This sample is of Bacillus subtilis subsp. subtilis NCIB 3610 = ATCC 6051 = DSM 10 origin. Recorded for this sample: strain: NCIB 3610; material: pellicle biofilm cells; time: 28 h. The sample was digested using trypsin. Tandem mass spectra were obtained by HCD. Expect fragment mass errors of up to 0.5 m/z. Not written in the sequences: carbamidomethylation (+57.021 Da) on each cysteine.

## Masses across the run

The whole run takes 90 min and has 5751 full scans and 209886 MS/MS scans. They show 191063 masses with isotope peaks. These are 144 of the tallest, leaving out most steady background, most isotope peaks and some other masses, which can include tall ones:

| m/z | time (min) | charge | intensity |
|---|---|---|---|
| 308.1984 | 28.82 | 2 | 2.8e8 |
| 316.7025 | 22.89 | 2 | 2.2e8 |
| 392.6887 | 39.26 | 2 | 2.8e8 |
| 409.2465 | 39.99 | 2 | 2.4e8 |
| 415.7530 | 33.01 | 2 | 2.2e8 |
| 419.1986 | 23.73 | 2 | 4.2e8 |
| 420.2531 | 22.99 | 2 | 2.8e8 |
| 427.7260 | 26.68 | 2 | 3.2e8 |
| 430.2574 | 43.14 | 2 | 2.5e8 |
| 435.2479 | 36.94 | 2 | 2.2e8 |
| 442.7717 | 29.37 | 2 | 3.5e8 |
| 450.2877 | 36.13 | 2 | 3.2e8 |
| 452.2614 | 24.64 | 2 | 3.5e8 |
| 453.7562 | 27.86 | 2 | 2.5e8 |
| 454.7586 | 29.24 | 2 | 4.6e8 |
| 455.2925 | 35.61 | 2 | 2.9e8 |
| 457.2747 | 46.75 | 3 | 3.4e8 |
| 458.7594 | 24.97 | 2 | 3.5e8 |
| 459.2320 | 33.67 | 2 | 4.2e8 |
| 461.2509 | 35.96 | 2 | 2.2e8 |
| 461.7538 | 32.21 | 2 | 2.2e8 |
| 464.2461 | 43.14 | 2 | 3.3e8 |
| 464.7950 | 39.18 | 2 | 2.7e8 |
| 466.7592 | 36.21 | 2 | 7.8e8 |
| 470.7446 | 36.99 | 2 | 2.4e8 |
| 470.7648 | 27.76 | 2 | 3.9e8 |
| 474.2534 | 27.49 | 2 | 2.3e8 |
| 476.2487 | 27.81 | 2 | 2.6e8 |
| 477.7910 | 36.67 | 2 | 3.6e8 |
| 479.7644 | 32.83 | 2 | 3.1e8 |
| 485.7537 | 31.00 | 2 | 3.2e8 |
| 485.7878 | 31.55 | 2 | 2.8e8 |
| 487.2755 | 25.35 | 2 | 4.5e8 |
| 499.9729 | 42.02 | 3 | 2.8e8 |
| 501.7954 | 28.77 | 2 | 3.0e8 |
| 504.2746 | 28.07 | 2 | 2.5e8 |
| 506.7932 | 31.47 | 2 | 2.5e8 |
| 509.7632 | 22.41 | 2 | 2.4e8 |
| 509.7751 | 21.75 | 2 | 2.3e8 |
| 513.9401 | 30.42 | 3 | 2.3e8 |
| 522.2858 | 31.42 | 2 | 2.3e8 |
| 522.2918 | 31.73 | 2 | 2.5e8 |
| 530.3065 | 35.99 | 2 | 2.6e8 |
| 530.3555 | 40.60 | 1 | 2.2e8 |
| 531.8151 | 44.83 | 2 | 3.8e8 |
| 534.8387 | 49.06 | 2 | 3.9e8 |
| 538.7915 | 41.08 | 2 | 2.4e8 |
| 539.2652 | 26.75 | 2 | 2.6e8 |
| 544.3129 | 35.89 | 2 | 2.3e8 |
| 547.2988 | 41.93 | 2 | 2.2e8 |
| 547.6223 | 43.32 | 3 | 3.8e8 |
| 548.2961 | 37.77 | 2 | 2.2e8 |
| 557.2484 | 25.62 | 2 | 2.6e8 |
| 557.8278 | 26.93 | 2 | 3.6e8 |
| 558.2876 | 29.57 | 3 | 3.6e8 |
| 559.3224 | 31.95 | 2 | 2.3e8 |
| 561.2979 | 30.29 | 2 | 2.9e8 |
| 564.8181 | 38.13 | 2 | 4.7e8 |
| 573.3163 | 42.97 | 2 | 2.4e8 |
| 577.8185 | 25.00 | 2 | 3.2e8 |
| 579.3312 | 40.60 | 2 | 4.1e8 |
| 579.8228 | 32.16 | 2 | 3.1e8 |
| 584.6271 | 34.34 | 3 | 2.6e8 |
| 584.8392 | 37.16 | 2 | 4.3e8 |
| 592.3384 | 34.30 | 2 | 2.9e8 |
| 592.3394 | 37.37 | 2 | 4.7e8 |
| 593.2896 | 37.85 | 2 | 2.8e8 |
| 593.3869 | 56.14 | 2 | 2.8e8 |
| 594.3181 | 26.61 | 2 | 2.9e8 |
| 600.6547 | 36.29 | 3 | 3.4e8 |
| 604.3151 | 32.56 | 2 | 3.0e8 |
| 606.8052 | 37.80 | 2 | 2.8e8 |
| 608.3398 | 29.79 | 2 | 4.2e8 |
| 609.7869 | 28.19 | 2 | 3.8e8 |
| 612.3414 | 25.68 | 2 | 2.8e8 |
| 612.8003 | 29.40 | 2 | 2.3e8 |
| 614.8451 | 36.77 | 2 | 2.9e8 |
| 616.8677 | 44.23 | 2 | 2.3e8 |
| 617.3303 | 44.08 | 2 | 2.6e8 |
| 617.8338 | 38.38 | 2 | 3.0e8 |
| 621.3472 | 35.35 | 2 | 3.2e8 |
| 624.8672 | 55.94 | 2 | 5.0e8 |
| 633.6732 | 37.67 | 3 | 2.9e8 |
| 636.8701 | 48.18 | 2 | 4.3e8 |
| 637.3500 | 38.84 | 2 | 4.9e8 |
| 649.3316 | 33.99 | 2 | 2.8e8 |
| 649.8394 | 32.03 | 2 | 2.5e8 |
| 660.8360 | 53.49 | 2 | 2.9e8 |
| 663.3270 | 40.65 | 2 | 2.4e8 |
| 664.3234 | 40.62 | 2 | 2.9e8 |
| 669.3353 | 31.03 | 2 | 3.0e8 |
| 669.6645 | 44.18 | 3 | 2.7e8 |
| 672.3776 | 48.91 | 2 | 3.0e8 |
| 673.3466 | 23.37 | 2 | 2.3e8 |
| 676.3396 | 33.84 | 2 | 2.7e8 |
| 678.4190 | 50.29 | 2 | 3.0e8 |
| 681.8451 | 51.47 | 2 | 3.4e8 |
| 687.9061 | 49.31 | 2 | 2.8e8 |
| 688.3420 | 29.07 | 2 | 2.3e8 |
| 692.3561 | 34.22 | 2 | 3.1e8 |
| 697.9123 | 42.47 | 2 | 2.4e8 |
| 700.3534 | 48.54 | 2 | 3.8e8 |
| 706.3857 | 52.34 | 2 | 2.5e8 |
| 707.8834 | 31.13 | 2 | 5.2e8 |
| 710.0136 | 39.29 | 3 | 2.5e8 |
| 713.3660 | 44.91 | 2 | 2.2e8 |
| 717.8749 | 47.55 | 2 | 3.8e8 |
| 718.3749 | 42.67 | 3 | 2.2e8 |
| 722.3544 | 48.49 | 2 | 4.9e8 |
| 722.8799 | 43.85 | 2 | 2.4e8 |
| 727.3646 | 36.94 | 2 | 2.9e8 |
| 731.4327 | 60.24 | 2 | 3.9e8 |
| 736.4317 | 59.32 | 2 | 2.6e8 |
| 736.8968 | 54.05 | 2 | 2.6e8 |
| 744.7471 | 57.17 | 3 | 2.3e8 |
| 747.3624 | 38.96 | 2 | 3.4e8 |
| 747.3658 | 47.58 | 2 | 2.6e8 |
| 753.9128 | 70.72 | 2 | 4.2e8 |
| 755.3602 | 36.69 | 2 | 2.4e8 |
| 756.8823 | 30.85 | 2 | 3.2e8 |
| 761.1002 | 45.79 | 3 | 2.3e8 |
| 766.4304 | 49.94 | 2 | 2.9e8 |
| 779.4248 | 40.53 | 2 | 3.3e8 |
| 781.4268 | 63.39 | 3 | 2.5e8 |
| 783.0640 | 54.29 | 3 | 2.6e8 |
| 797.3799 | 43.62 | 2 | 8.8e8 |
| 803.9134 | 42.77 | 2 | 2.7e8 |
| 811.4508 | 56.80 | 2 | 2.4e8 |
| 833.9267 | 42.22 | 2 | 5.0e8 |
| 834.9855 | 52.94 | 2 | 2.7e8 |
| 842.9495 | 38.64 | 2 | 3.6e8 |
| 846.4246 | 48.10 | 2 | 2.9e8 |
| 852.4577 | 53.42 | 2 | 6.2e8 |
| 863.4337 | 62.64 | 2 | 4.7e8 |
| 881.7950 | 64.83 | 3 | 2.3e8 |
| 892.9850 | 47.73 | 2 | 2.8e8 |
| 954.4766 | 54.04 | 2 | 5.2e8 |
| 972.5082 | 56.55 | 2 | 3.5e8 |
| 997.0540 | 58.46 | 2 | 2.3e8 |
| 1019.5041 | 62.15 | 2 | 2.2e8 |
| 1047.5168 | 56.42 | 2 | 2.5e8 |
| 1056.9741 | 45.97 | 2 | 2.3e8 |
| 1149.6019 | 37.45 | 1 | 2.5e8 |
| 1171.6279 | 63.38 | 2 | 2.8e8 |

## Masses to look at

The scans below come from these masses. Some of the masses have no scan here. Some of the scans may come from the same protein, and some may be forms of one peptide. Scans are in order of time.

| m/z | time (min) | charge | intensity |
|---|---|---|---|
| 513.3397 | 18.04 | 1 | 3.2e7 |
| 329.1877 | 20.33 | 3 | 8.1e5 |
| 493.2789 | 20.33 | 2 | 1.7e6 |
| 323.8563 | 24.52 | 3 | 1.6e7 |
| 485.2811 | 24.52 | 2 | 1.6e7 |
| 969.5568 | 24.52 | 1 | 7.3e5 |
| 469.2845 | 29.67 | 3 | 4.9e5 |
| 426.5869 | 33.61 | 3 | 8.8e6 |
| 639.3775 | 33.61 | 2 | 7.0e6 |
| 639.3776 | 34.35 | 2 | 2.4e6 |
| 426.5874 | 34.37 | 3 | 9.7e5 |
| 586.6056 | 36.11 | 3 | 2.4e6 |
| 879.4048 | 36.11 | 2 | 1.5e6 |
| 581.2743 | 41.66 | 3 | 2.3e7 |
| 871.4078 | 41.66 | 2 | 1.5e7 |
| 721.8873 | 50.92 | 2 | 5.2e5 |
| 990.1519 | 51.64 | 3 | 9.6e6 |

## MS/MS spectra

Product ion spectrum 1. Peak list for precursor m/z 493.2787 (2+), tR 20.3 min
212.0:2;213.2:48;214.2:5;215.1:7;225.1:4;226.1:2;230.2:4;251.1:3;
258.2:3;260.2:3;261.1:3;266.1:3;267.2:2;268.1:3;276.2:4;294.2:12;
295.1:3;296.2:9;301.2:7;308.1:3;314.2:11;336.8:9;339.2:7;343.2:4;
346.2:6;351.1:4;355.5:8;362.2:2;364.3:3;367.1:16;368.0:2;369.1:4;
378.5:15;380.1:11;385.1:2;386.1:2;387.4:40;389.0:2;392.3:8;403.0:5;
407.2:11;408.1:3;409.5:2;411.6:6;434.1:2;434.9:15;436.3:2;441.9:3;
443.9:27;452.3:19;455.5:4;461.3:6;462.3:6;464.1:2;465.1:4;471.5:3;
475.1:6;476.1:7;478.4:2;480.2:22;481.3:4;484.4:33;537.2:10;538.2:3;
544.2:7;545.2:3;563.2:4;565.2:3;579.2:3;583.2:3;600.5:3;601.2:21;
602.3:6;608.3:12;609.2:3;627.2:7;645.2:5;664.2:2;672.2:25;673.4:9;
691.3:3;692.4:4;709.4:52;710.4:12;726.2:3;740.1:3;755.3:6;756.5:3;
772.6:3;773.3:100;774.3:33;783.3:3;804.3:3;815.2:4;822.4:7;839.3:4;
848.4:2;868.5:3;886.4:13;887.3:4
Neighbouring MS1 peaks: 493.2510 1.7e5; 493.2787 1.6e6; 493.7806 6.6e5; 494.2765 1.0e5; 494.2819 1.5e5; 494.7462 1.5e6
Identified fragments: [(294.2, "y2 +M(ox)K"), (407.2, "y3 +I"), (544.2, "y4 +H"), (601.2, "y5 +G"), (672.2, "y6 +A"), (336.8, "y6++"), (773.3, "y7 +T"), (387.4, "y7++"), (886.4, "y8 +L"), (443.9, "y8++"), (213.2, "b2 +VL"), (314.2, "b3 +T"), (385.1, "b4 +A"), (579.2, "b6 +GH"), (692.4, "b7 +I"), (868.5, "y8-H2O"), (434.9, "y8-H2O++"), (296.2, "b3-H2O"), (367.1, "b4-H2O"), (484.4, "precursor-H2O++"), (368.0, "b4-H2O isotope"), (408.1, "y3 isotope"), (545.2, "y4 isotope"), (602.3, "y5 isotope"), (673.4, "y6 isotope"), (774.3, "y7 isotope"), (887.3, "y8 isotope")]
Proposed peptides:
1) VLTAGHIM(ox)K (99%)
From: Glycine betaine transport ATP-binding protein OpuAA (opuAA, P46920)

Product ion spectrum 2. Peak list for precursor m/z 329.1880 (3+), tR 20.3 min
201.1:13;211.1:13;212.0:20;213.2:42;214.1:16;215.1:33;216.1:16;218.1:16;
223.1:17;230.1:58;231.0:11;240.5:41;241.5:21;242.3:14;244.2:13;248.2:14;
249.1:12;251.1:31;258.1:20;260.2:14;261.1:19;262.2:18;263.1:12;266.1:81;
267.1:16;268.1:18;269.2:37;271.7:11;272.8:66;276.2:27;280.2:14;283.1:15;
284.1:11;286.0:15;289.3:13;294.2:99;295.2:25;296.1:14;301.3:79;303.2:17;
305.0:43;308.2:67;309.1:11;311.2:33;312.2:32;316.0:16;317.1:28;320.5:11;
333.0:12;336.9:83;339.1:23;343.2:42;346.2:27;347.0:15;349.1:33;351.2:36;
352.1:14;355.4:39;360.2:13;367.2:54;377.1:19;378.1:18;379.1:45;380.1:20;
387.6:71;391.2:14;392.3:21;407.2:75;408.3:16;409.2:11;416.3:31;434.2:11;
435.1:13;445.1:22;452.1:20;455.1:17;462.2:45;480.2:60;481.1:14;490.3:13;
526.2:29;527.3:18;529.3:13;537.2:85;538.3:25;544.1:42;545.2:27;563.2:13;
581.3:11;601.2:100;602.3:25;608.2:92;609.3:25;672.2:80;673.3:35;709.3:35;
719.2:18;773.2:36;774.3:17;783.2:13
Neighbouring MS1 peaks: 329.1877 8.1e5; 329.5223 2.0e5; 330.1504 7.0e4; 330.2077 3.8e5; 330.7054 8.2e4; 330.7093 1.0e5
Same neutral mass as scan 1, at another charge and at about the same time. Shared peaks include scan 1's y2, y3, y4, y5, y6, y6++, y7 and y7++.
Identified fragments: [(294.2, "y2 +M(ox)K"), (407.2, "y3 +I"), (544.1, "y4 +H"), (272.8, "y4++"), (601.2, "y5 +G"), (301.3, "y5++"), (672.2, "y6 +A"), (336.9, "y6++"), (773.2, "y7 +T"), (387.6, "y7++"), (213.2, "b2 +VL"), (408.3, "y3 isotope"), (602.3, "y5 isotope"), (673.3, "y6 isotope"), (774.3, "y7 isotope")]
Proposed peptides:
1) VLTAGHIM(ox)K (99%)
From: Glycine betaine transport ATP-binding protein OpuAA (opuAA, P46920)

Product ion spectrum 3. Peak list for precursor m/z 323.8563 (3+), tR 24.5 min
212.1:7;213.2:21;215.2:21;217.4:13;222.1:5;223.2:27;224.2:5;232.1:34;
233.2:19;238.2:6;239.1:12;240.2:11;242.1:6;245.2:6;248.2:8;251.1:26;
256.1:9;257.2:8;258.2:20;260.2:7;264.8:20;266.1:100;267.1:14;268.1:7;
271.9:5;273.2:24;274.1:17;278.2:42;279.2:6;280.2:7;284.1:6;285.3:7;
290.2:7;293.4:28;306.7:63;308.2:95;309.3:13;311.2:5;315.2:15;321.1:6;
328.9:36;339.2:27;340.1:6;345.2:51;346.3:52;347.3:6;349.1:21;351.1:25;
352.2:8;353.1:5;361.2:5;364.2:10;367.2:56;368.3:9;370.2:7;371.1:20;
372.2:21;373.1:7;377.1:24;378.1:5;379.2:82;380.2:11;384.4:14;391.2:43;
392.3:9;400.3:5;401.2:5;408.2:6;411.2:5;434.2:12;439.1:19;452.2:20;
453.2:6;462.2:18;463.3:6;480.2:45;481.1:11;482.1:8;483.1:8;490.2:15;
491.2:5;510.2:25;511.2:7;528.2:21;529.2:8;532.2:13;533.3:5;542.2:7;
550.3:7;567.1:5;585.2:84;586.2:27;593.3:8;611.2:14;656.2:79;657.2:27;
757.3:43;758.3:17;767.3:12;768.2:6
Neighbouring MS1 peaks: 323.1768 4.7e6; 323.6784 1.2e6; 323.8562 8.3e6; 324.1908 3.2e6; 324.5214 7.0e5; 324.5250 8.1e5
Relative to scan 2, this peptide measures about 16.00 Da lighter. Moved by the same mass, divided by the ion's charge: that scan's y2 to 278.2, y3 to 391.2, y4 to 528.2, y4++ to 264.8, y5 to 585.2.
Identified fragments: [(278.2, "y2 +MK"), (391.2, "y3 +I"), (528.2, "y4 +H"), (264.8, "y4++"), (585.2, "y5 +G"), (656.2, "y6 +A"), (328.9, "y6++"), (757.3, "y7 +T"), (379.2, "y7++"), (290.2, "b6++"), (392.3, "y3 isotope"), (529.2, "y4 isotope"), (586.2, "y5 isotope"), (657.2, "y6 isotope"), (758.3, "y7 isotope")]
Proposed peptides:
1) VLTAGHIMK (99%)
From: Glycine betaine transport ATP-binding protein OpuAA (opuAA, P46920)

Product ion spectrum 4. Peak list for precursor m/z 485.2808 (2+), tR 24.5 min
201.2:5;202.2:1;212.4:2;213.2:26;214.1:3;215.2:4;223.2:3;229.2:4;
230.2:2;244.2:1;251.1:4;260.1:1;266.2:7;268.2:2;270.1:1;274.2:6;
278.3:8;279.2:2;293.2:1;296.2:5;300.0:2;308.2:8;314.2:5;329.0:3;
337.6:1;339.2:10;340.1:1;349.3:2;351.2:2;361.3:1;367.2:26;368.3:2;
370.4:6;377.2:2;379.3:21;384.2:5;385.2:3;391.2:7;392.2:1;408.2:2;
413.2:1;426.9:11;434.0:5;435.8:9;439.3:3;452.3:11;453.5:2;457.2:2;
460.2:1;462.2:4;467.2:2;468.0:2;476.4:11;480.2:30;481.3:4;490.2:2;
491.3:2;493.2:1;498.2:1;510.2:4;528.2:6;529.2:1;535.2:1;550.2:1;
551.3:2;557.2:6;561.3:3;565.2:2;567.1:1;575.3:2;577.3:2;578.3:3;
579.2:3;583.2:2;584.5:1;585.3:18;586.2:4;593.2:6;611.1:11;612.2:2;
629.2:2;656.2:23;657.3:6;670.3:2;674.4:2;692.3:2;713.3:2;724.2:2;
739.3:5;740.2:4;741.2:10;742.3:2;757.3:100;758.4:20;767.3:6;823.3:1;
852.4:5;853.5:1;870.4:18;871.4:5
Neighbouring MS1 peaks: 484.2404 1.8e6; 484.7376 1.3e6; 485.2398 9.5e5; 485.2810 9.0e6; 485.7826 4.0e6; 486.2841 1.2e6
Same neutral mass as scan 3, in a different charge state and at about the same time. The peaks in common include that scan's y2, y3, y4, y5, y6, y7 and y7++.
Identified fragments: [(278.3, "y2 +MK"), (391.2, "y3 +I"), (528.2, "y4 +H"), (585.3, "y5 +G"), (656.2, "y6 +A"), (757.3, "y7 +T"), (379.3, "y7++"), (870.4, "y8 +L"), (435.8, "y8++"), (213.2, "b2 +VL"), (314.2, "b3 +T"), (579.2, "b6 +AGH"), (692.3, "b7 +I"), (739.3, "y7-H2O"), (852.4, "y8-H2O"), (426.9, "y8-H2O++"), (296.2, "b3-H2O"), (367.2, "b4-H2O"), (561.3, "b6-H2O"), (476.4, "precursor-H2O++"), (368.3, "b4-H2O isotope"), (392.2, "y3 isotope"), (529.2, "y4 isotope"), (586.2, "y5 isotope"), (657.3, "y6 isotope"), (758.4, "y7 isotope"), (871.4, "y8 isotope")]
Proposed peptides:
1) VLTAGHIMK (99%)
From: Glycine betaine transport ATP-binding protein OpuAA (opuAA, P46920)

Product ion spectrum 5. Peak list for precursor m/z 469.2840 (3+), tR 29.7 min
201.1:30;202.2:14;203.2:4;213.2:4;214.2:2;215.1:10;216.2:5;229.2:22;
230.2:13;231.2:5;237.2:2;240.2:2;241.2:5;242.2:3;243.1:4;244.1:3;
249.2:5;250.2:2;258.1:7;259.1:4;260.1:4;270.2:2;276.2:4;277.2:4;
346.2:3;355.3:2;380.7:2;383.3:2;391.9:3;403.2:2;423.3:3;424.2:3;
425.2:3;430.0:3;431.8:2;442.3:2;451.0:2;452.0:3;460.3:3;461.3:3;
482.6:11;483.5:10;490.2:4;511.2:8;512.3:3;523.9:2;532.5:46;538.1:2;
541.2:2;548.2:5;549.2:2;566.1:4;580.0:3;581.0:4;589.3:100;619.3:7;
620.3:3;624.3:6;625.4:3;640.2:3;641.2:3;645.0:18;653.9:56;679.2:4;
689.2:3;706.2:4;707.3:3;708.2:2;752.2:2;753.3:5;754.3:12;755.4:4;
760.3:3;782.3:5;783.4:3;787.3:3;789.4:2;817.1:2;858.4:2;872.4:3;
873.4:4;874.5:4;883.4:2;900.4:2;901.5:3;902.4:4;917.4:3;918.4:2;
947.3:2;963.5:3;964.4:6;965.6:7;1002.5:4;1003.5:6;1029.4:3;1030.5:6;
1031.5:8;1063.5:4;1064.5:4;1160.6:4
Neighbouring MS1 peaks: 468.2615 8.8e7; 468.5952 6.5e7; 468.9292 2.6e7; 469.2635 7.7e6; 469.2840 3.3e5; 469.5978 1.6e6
Identified fragments: nothing assigned
Proposed peptides: unidentified

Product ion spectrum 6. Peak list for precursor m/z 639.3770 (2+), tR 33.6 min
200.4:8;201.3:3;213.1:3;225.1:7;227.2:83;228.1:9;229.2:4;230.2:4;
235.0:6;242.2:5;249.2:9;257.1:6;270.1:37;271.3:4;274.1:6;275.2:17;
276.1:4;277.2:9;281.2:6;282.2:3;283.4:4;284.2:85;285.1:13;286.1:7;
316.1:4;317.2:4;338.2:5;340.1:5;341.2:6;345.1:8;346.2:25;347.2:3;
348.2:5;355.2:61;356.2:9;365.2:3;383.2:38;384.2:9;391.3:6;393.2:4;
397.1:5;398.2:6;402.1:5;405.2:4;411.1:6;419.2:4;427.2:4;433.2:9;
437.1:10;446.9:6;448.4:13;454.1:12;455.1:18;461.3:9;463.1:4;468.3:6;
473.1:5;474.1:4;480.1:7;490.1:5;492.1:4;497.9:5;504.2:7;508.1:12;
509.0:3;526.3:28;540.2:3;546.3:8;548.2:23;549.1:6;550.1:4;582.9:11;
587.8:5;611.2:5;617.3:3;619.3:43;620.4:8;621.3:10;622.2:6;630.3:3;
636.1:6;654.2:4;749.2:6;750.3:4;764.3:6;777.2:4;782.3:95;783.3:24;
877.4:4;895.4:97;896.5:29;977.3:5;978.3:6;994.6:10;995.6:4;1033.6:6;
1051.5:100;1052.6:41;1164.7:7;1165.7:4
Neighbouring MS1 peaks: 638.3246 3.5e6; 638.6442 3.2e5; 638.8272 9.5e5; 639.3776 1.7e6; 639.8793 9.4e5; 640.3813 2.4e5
Identified fragments: [(275.2, "y2 +KK"), (346.2, "y3 +A"), (461.3, "y4 +D"), (548.2, "y5 +S"), (619.3, "y6 +A"), (782.3, "y7 +Y"), (895.4, "y8 +I"), (448.4, "y8++"), (994.6, "y9 +V"), (1051.5, "y10 +G"), (526.3, "y10++"), (1164.7, "y11 +L"), (582.9, "y11++"), (227.2, "b2 +LL"), (284.2, "b3 +G"), (383.2, "b4 +V"), (257.1, "y2-H2O"), (764.3, "y7-H2O"), (877.4, "y8-H2O"), (1033.6, "y10-H2O"), (365.2, "b4-H2O"), (355.2, "a4"), (468.3, "a5"), (384.2, "b4 isotope"), (549.1, "y5 isotope"), (620.4, "y6 isotope"), (783.3, "y7 isotope"), (896.5, "y8 isotope"), (995.6, "y9 isotope"), (1052.6, "y10 isotope"), (1165.7, "y11 isotope")]
Proposed peptides:
1) LLGVIYASDAKK (99%)
From: Glycine betaine transport ATP-binding protein OpuAA (opuAA, P46920)

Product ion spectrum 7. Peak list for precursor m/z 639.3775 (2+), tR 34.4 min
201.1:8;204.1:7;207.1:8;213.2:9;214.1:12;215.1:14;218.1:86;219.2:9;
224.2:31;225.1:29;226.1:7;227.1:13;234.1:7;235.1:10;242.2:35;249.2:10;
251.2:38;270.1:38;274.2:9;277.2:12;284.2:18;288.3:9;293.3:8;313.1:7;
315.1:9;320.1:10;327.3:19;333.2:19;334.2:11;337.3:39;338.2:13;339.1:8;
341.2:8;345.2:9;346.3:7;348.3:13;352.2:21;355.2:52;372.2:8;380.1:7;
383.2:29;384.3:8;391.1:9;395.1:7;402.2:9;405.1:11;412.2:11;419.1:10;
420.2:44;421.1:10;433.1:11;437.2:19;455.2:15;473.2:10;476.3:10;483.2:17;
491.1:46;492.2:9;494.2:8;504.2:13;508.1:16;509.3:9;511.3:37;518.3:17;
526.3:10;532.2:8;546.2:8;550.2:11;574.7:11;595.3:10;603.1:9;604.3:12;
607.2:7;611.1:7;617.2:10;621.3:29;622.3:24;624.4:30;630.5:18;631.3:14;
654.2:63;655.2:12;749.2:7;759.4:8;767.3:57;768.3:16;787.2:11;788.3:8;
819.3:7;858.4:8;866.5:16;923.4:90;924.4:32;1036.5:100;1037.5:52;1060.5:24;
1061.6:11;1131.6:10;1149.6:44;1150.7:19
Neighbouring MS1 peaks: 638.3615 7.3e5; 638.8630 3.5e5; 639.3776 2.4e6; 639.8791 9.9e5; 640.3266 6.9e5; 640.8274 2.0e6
Identified fragments: [(218.1, "y2 +AK"), (333.2, "y3 +D"), (420.2, "y4 +S"), (491.1, "y5 +A"), (654.2, "y6 +Y"), (767.3, "y7 +I"), (866.5, "y8 +V"), (923.4, "y9 +G"), (1036.5, "y10 +L"), (1149.6, "y11 +L"), (242.2, "b2 +KL"), (355.2, "b3 +L"), (412.2, "b4 +G"), (511.3, "b5 +V"), (624.4, "b6 +I"), (858.4, "b8 +YA"), (1060.5, "b10 +SD"), (1131.6, "b11 +A"), (201.1, "y2-NH3"), (315.1, "y3-H2O"), (402.2, "y4-H2O"), (749.2, "y7-H2O"), (337.3, "b3-H2O"), (395.1, "b4-NH3"), (494.2, "b5-NH3"), (607.2, "b6-NH3"), (214.1, "a2"), (327.3, "a3"), (483.2, "a5"), (759.4, "a7"), (473.2, "y5-H2O or b9++"), (630.5, "precursor-H2O++"), (421.1, "y4 isotope"), (492.2, "y5 isotope"), (655.2, "y6 isotope"), (768.3, "y7 isotope"), (924.4, "y9 isotope"), (1037.5, "y10 isotope"), (1061.6, "b10 isotope"), (1150.7, "y11 isotope")]
Proposed peptides:
1) KLLGVIYASDAK (99%)
From: Glycine betaine transport ATP-binding protein OpuAA (opuAA, P46920)

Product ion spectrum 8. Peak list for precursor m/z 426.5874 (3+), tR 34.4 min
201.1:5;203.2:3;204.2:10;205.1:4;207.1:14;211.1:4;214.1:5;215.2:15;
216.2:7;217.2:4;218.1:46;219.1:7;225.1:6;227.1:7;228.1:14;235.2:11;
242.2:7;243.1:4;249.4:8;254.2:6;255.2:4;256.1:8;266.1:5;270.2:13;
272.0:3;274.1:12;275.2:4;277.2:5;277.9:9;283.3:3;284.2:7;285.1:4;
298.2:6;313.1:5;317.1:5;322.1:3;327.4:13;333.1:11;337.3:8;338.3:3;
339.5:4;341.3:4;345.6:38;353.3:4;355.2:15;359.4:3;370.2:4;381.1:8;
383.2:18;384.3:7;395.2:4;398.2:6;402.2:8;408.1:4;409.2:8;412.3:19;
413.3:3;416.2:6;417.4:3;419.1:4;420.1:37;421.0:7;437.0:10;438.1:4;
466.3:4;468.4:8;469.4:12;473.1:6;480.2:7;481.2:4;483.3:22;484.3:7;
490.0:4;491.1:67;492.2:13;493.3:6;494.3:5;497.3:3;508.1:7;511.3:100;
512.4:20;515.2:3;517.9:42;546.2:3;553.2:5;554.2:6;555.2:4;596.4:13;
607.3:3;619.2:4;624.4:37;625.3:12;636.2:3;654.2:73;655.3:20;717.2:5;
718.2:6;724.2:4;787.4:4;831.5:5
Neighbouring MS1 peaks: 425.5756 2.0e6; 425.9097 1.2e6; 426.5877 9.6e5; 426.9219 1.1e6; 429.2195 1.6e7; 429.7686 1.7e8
Same neutral mass as scan 7, at another charge and at about the same time. Recurring here: scan 7's b4, b5, b6, y2, y3, y4, y5 and y6.
Identified fragments: [(218.1, "y2 +AK"), (333.1, "y3 +D"), (420.1, "y4 +S"), (491.1, "y5 +A"), (654.2, "y6 +Y"), (242.2, "b2 +KL"), (355.2, "b3 +L"), (412.3, "b4 +G"), (207.1, "b4++"), (511.3, "b5 +V"), (256.1, "b5++"), (624.4, "b6 +I"), (787.4, "b7 +Y"), (402.2, "y4-H2O"), (214.1, "a2"), (483.3, "a5"), (413.3, "b4 isotope"), (421.0, "y4 isotope"), (492.2, "y5 isotope"), (512.4, "b5 isotope"), (625.3, "b6 isotope"), (655.3, "y6 isotope")]
Proposed peptides:
1) KLLGVIYASDAK (99%)
From: Glycine betaine transport ATP-binding protein OpuAA (opuAA, P46920)

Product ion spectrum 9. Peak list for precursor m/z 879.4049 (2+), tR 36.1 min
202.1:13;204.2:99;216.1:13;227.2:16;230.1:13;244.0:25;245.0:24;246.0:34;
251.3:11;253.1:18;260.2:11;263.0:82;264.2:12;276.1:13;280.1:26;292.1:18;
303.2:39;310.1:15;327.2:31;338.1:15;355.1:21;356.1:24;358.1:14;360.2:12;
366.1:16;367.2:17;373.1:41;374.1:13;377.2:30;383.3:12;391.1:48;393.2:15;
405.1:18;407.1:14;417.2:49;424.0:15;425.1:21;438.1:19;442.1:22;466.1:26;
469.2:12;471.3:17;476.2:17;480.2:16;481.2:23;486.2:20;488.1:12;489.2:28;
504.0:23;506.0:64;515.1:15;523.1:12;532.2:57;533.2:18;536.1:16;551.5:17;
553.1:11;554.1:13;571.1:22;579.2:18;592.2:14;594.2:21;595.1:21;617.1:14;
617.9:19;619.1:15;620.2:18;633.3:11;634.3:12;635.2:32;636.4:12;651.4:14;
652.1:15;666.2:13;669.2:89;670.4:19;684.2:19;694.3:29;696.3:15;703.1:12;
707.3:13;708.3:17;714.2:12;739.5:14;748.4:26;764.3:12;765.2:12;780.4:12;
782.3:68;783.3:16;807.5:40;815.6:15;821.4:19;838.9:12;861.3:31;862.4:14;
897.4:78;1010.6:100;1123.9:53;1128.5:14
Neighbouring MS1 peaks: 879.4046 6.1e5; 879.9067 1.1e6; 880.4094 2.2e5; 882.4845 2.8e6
Identified fragments: [(204.2, "y2 +GK"), (303.2, "y3 +V"), (417.2, "y4 +N"), (532.2, "y5 +D"), (669.2, "y6 +H"), (782.3, "y7 +L"), (897.4, "y8 +D"), (1010.6, "y9 +L"), (263.0, "b2 +DM(ox)"), (391.1, "b3 +Q"), (506.0, "b4 +D"), (635.2, "b5 +E"), (861.3, "b7 +LL"), (373.1, "b3-H2O"), (488.1, "b4-H2O"), (489.2, "b4-NH3"), (617.1, "b5-H2O"), (748.4, "b6 or y13++"), (533.2, "y5 isotope"), (636.4, "b5 isotope"), (670.4, "y6 isotope"), (783.3, "y7 isotope"), (862.4, "b7 isotope")]
Proposed peptides:
1) DM(ox)QDELLDLHDNVGK (99%)
From: Glycine betaine transport ATP-binding protein OpuAA (opuAA, P46920)

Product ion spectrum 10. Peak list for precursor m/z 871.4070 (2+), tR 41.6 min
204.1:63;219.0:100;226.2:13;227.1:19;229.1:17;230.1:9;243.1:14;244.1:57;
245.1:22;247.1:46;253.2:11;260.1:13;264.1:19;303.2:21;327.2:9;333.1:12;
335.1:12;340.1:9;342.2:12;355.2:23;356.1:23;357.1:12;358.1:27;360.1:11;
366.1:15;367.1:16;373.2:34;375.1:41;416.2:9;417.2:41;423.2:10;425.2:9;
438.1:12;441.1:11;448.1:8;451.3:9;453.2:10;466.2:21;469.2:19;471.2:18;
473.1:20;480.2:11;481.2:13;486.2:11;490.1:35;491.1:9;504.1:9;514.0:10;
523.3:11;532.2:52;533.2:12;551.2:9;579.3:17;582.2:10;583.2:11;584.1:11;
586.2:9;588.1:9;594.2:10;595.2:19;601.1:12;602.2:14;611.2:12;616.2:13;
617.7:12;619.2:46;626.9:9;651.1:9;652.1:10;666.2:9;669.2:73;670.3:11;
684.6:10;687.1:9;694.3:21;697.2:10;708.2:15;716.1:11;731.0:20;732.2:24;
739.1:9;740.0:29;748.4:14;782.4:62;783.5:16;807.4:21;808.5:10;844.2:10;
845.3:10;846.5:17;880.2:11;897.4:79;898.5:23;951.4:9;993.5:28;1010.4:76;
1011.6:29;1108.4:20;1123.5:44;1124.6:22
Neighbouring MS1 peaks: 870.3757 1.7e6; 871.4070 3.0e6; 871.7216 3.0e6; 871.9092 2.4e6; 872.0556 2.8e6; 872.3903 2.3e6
Against scan 9, the neutral mass is about 16.00 Da lighter. The peaks in common include that scan's y2, y3, y4, y5, y6, y7, y8 and y9. Moved by the same mass: that scan's b2 to 247.1, b3 to 375.1, b4 to 490.1, b5 to 619.2.
Identified fragments: [(204.1, "y2 +GK"), (303.2, "y3 +V"), (417.2, "y4 +N"), (532.2, "y5 +D"), (669.2, "y6 +H"), (782.4, "y7 +L"), (897.4, "y8 +D"), (1010.4, "y9 +L"), (1123.5, "y10 +L"), (626.9, "y11++ +E"), (748.4, "y13++ +QD"), (247.1, "b2 +DM"), (375.1, "b3 +Q"), (490.1, "b4 +D"), (619.2, "b5 +E"), (732.2, "b6 +L"), (358.1, "b3-NH3"), (473.1, "b4-NH3"), (601.1, "b5-H2O"), (602.2, "b5-NH3"), (219.0, "a2"), (491.1, "b4 isotope"), (533.2, "y5 isotope"), (670.3, "y6 isotope"), (783.5, "y7 isotope"), (898.5, "y8 isotope"), (1011.6, "y9 isotope"), (1124.6, "y10 isotope")]
Proposed peptides:
1) DMQDELLDLHDNVGK (99%)
From: Glycine betaine transport ATP-binding protein OpuAA (opuAA, P46920)

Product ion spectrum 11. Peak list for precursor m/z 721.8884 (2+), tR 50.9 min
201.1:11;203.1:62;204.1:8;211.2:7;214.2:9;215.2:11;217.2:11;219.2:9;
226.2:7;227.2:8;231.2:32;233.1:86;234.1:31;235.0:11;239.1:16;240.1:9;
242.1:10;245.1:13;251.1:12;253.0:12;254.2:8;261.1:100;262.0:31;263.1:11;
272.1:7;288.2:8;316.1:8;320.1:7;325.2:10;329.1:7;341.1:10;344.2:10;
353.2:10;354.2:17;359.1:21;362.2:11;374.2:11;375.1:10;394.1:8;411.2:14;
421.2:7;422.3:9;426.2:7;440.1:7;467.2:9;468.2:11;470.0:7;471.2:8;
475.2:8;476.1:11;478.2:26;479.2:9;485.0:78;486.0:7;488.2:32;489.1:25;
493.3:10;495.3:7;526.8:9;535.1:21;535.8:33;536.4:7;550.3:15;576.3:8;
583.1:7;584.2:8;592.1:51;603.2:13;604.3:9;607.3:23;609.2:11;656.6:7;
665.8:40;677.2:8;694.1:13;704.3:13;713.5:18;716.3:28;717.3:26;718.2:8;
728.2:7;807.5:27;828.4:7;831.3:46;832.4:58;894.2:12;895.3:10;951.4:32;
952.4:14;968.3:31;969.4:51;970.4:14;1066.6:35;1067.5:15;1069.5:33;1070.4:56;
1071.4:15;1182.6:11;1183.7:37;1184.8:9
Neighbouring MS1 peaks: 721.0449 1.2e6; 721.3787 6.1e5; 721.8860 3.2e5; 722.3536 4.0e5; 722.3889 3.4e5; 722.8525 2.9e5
Identified fragments: [(288.2, "y2 +LR"), (359.1, "y3 +A"), (488.2, "y4 +E"), (603.2, "y5 +D"), (716.3, "y6 +L"), (831.3, "y7 +D"), (968.3, "y8 +H"), (485.0, "y8++"), (1069.5, "y9 +T"), (1182.6, "y10 +I"), (665.8, "y11++ +F"), (261.1, "b2 +IF"), (374.2, "b3 +I"), (475.2, "b4 +T"), (341.1, "y3-H2O"), (233.1, "a2"), (584.2, "a5")]
Proposed peptides:
1) IFITHDLDEALR (99%)
From: Glycine betaine transport ATP-binding protein OpuAA (opuAA, P46920)

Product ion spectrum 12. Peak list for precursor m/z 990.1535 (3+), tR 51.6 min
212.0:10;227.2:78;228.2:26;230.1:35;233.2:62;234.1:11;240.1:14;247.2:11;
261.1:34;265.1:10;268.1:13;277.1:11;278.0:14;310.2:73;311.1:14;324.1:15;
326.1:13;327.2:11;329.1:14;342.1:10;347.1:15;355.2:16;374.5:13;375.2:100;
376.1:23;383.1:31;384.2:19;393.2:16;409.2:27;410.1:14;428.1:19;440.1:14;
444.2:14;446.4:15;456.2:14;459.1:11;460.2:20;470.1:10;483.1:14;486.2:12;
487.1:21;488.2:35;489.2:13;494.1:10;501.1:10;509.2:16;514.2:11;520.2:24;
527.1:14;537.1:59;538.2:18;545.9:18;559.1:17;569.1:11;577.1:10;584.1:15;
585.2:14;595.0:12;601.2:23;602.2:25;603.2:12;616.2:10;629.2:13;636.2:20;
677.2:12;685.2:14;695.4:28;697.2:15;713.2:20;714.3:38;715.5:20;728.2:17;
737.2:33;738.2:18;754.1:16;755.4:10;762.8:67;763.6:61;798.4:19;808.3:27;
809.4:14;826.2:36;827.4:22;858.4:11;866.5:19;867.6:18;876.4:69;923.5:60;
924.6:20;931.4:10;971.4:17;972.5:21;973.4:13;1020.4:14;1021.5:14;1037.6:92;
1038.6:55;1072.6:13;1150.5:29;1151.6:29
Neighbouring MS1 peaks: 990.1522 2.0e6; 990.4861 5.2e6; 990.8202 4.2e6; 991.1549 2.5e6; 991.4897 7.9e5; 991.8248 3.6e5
Identified fragments: [(310.2, "y2 +YK"), (409.2, "y3 +V"), (537.1, "y4 +Q"), (636.2, "y5 +V"), (737.2, "y6 +T"), (866.5, "y7 +E"), (923.5, "y8 +G"), (1037.6, "y9 +N"), (1150.5, "y10 +I"), (762.8, "y13++ +PYN"), (268.1, "b3 +GPI"), (383.1, "b4 +D"), (440.1, "b5 +G"), (527.1, "b6 +S"), (713.2, "b7 +W"), (826.2, "b8 +I"), (509.2, "b6-H2O"), (808.3, "b8-H2O"), (971.4, "b9-H2O"), (240.1, "a3"), (714.3, "y12++ or b13-H2O++"), (538.2, "y4 isotope"), (738.2, "y6 isotope"), (809.4, "b8-H2O isotope"), (924.6, "y8 isotope"), (1038.6, "y9 isotope")]
Proposed peptides:
1) GPIDGSWIYTQPEPYNINGETVQVYK (99%)
From: Uncharacterized protein YtzB (ytzB, O32065)

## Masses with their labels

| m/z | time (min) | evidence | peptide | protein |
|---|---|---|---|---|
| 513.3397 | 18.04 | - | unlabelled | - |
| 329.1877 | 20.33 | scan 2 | VLTAGHIM(ox)K | opuAA |
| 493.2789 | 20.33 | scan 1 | VLTAGHIM(ox)K | opuAA |
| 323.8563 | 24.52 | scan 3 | VLTAGHIMK | opuAA |
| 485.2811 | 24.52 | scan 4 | VLTAGHIMK | opuAA |
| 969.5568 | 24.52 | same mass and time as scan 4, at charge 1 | VLTAGHIMK | opuAA |
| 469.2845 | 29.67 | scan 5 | unlabelled | - |
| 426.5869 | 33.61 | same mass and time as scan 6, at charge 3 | LLGVIYASDAKK | opuAA |
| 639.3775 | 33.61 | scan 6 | LLGVIYASDAKK | opuAA |
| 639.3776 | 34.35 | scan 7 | KLLGVIYASDAK | opuAA |
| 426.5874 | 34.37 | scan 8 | KLLGVIYASDAK | opuAA |
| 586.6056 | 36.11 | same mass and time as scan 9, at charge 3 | DM(ox)QDELLDLHDNVGK | opuAA |
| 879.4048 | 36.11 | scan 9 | DM(ox)QDELLDLHDNVGK | opuAA |
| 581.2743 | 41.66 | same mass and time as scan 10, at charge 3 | DMQDELLDLHDNVGK | opuAA |
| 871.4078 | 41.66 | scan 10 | DMQDELLDLHDNVGK | opuAA |
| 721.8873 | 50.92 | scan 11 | IFITHDLDEALR | opuAA |
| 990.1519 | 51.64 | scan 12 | GPIDGSWIYTQPEPYNINGETVQVYK | ytzB |

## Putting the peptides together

- Scans 1, 2, 3, 4, 6, 7, 8, 9, 10 and 11: 5 peptides of Glycine betaine transport ATP-binding protein OpuAA (opuAA, P46920). These scans cover residues 207-221, 224-235, 278-286 and 320-332 of its 418 residues.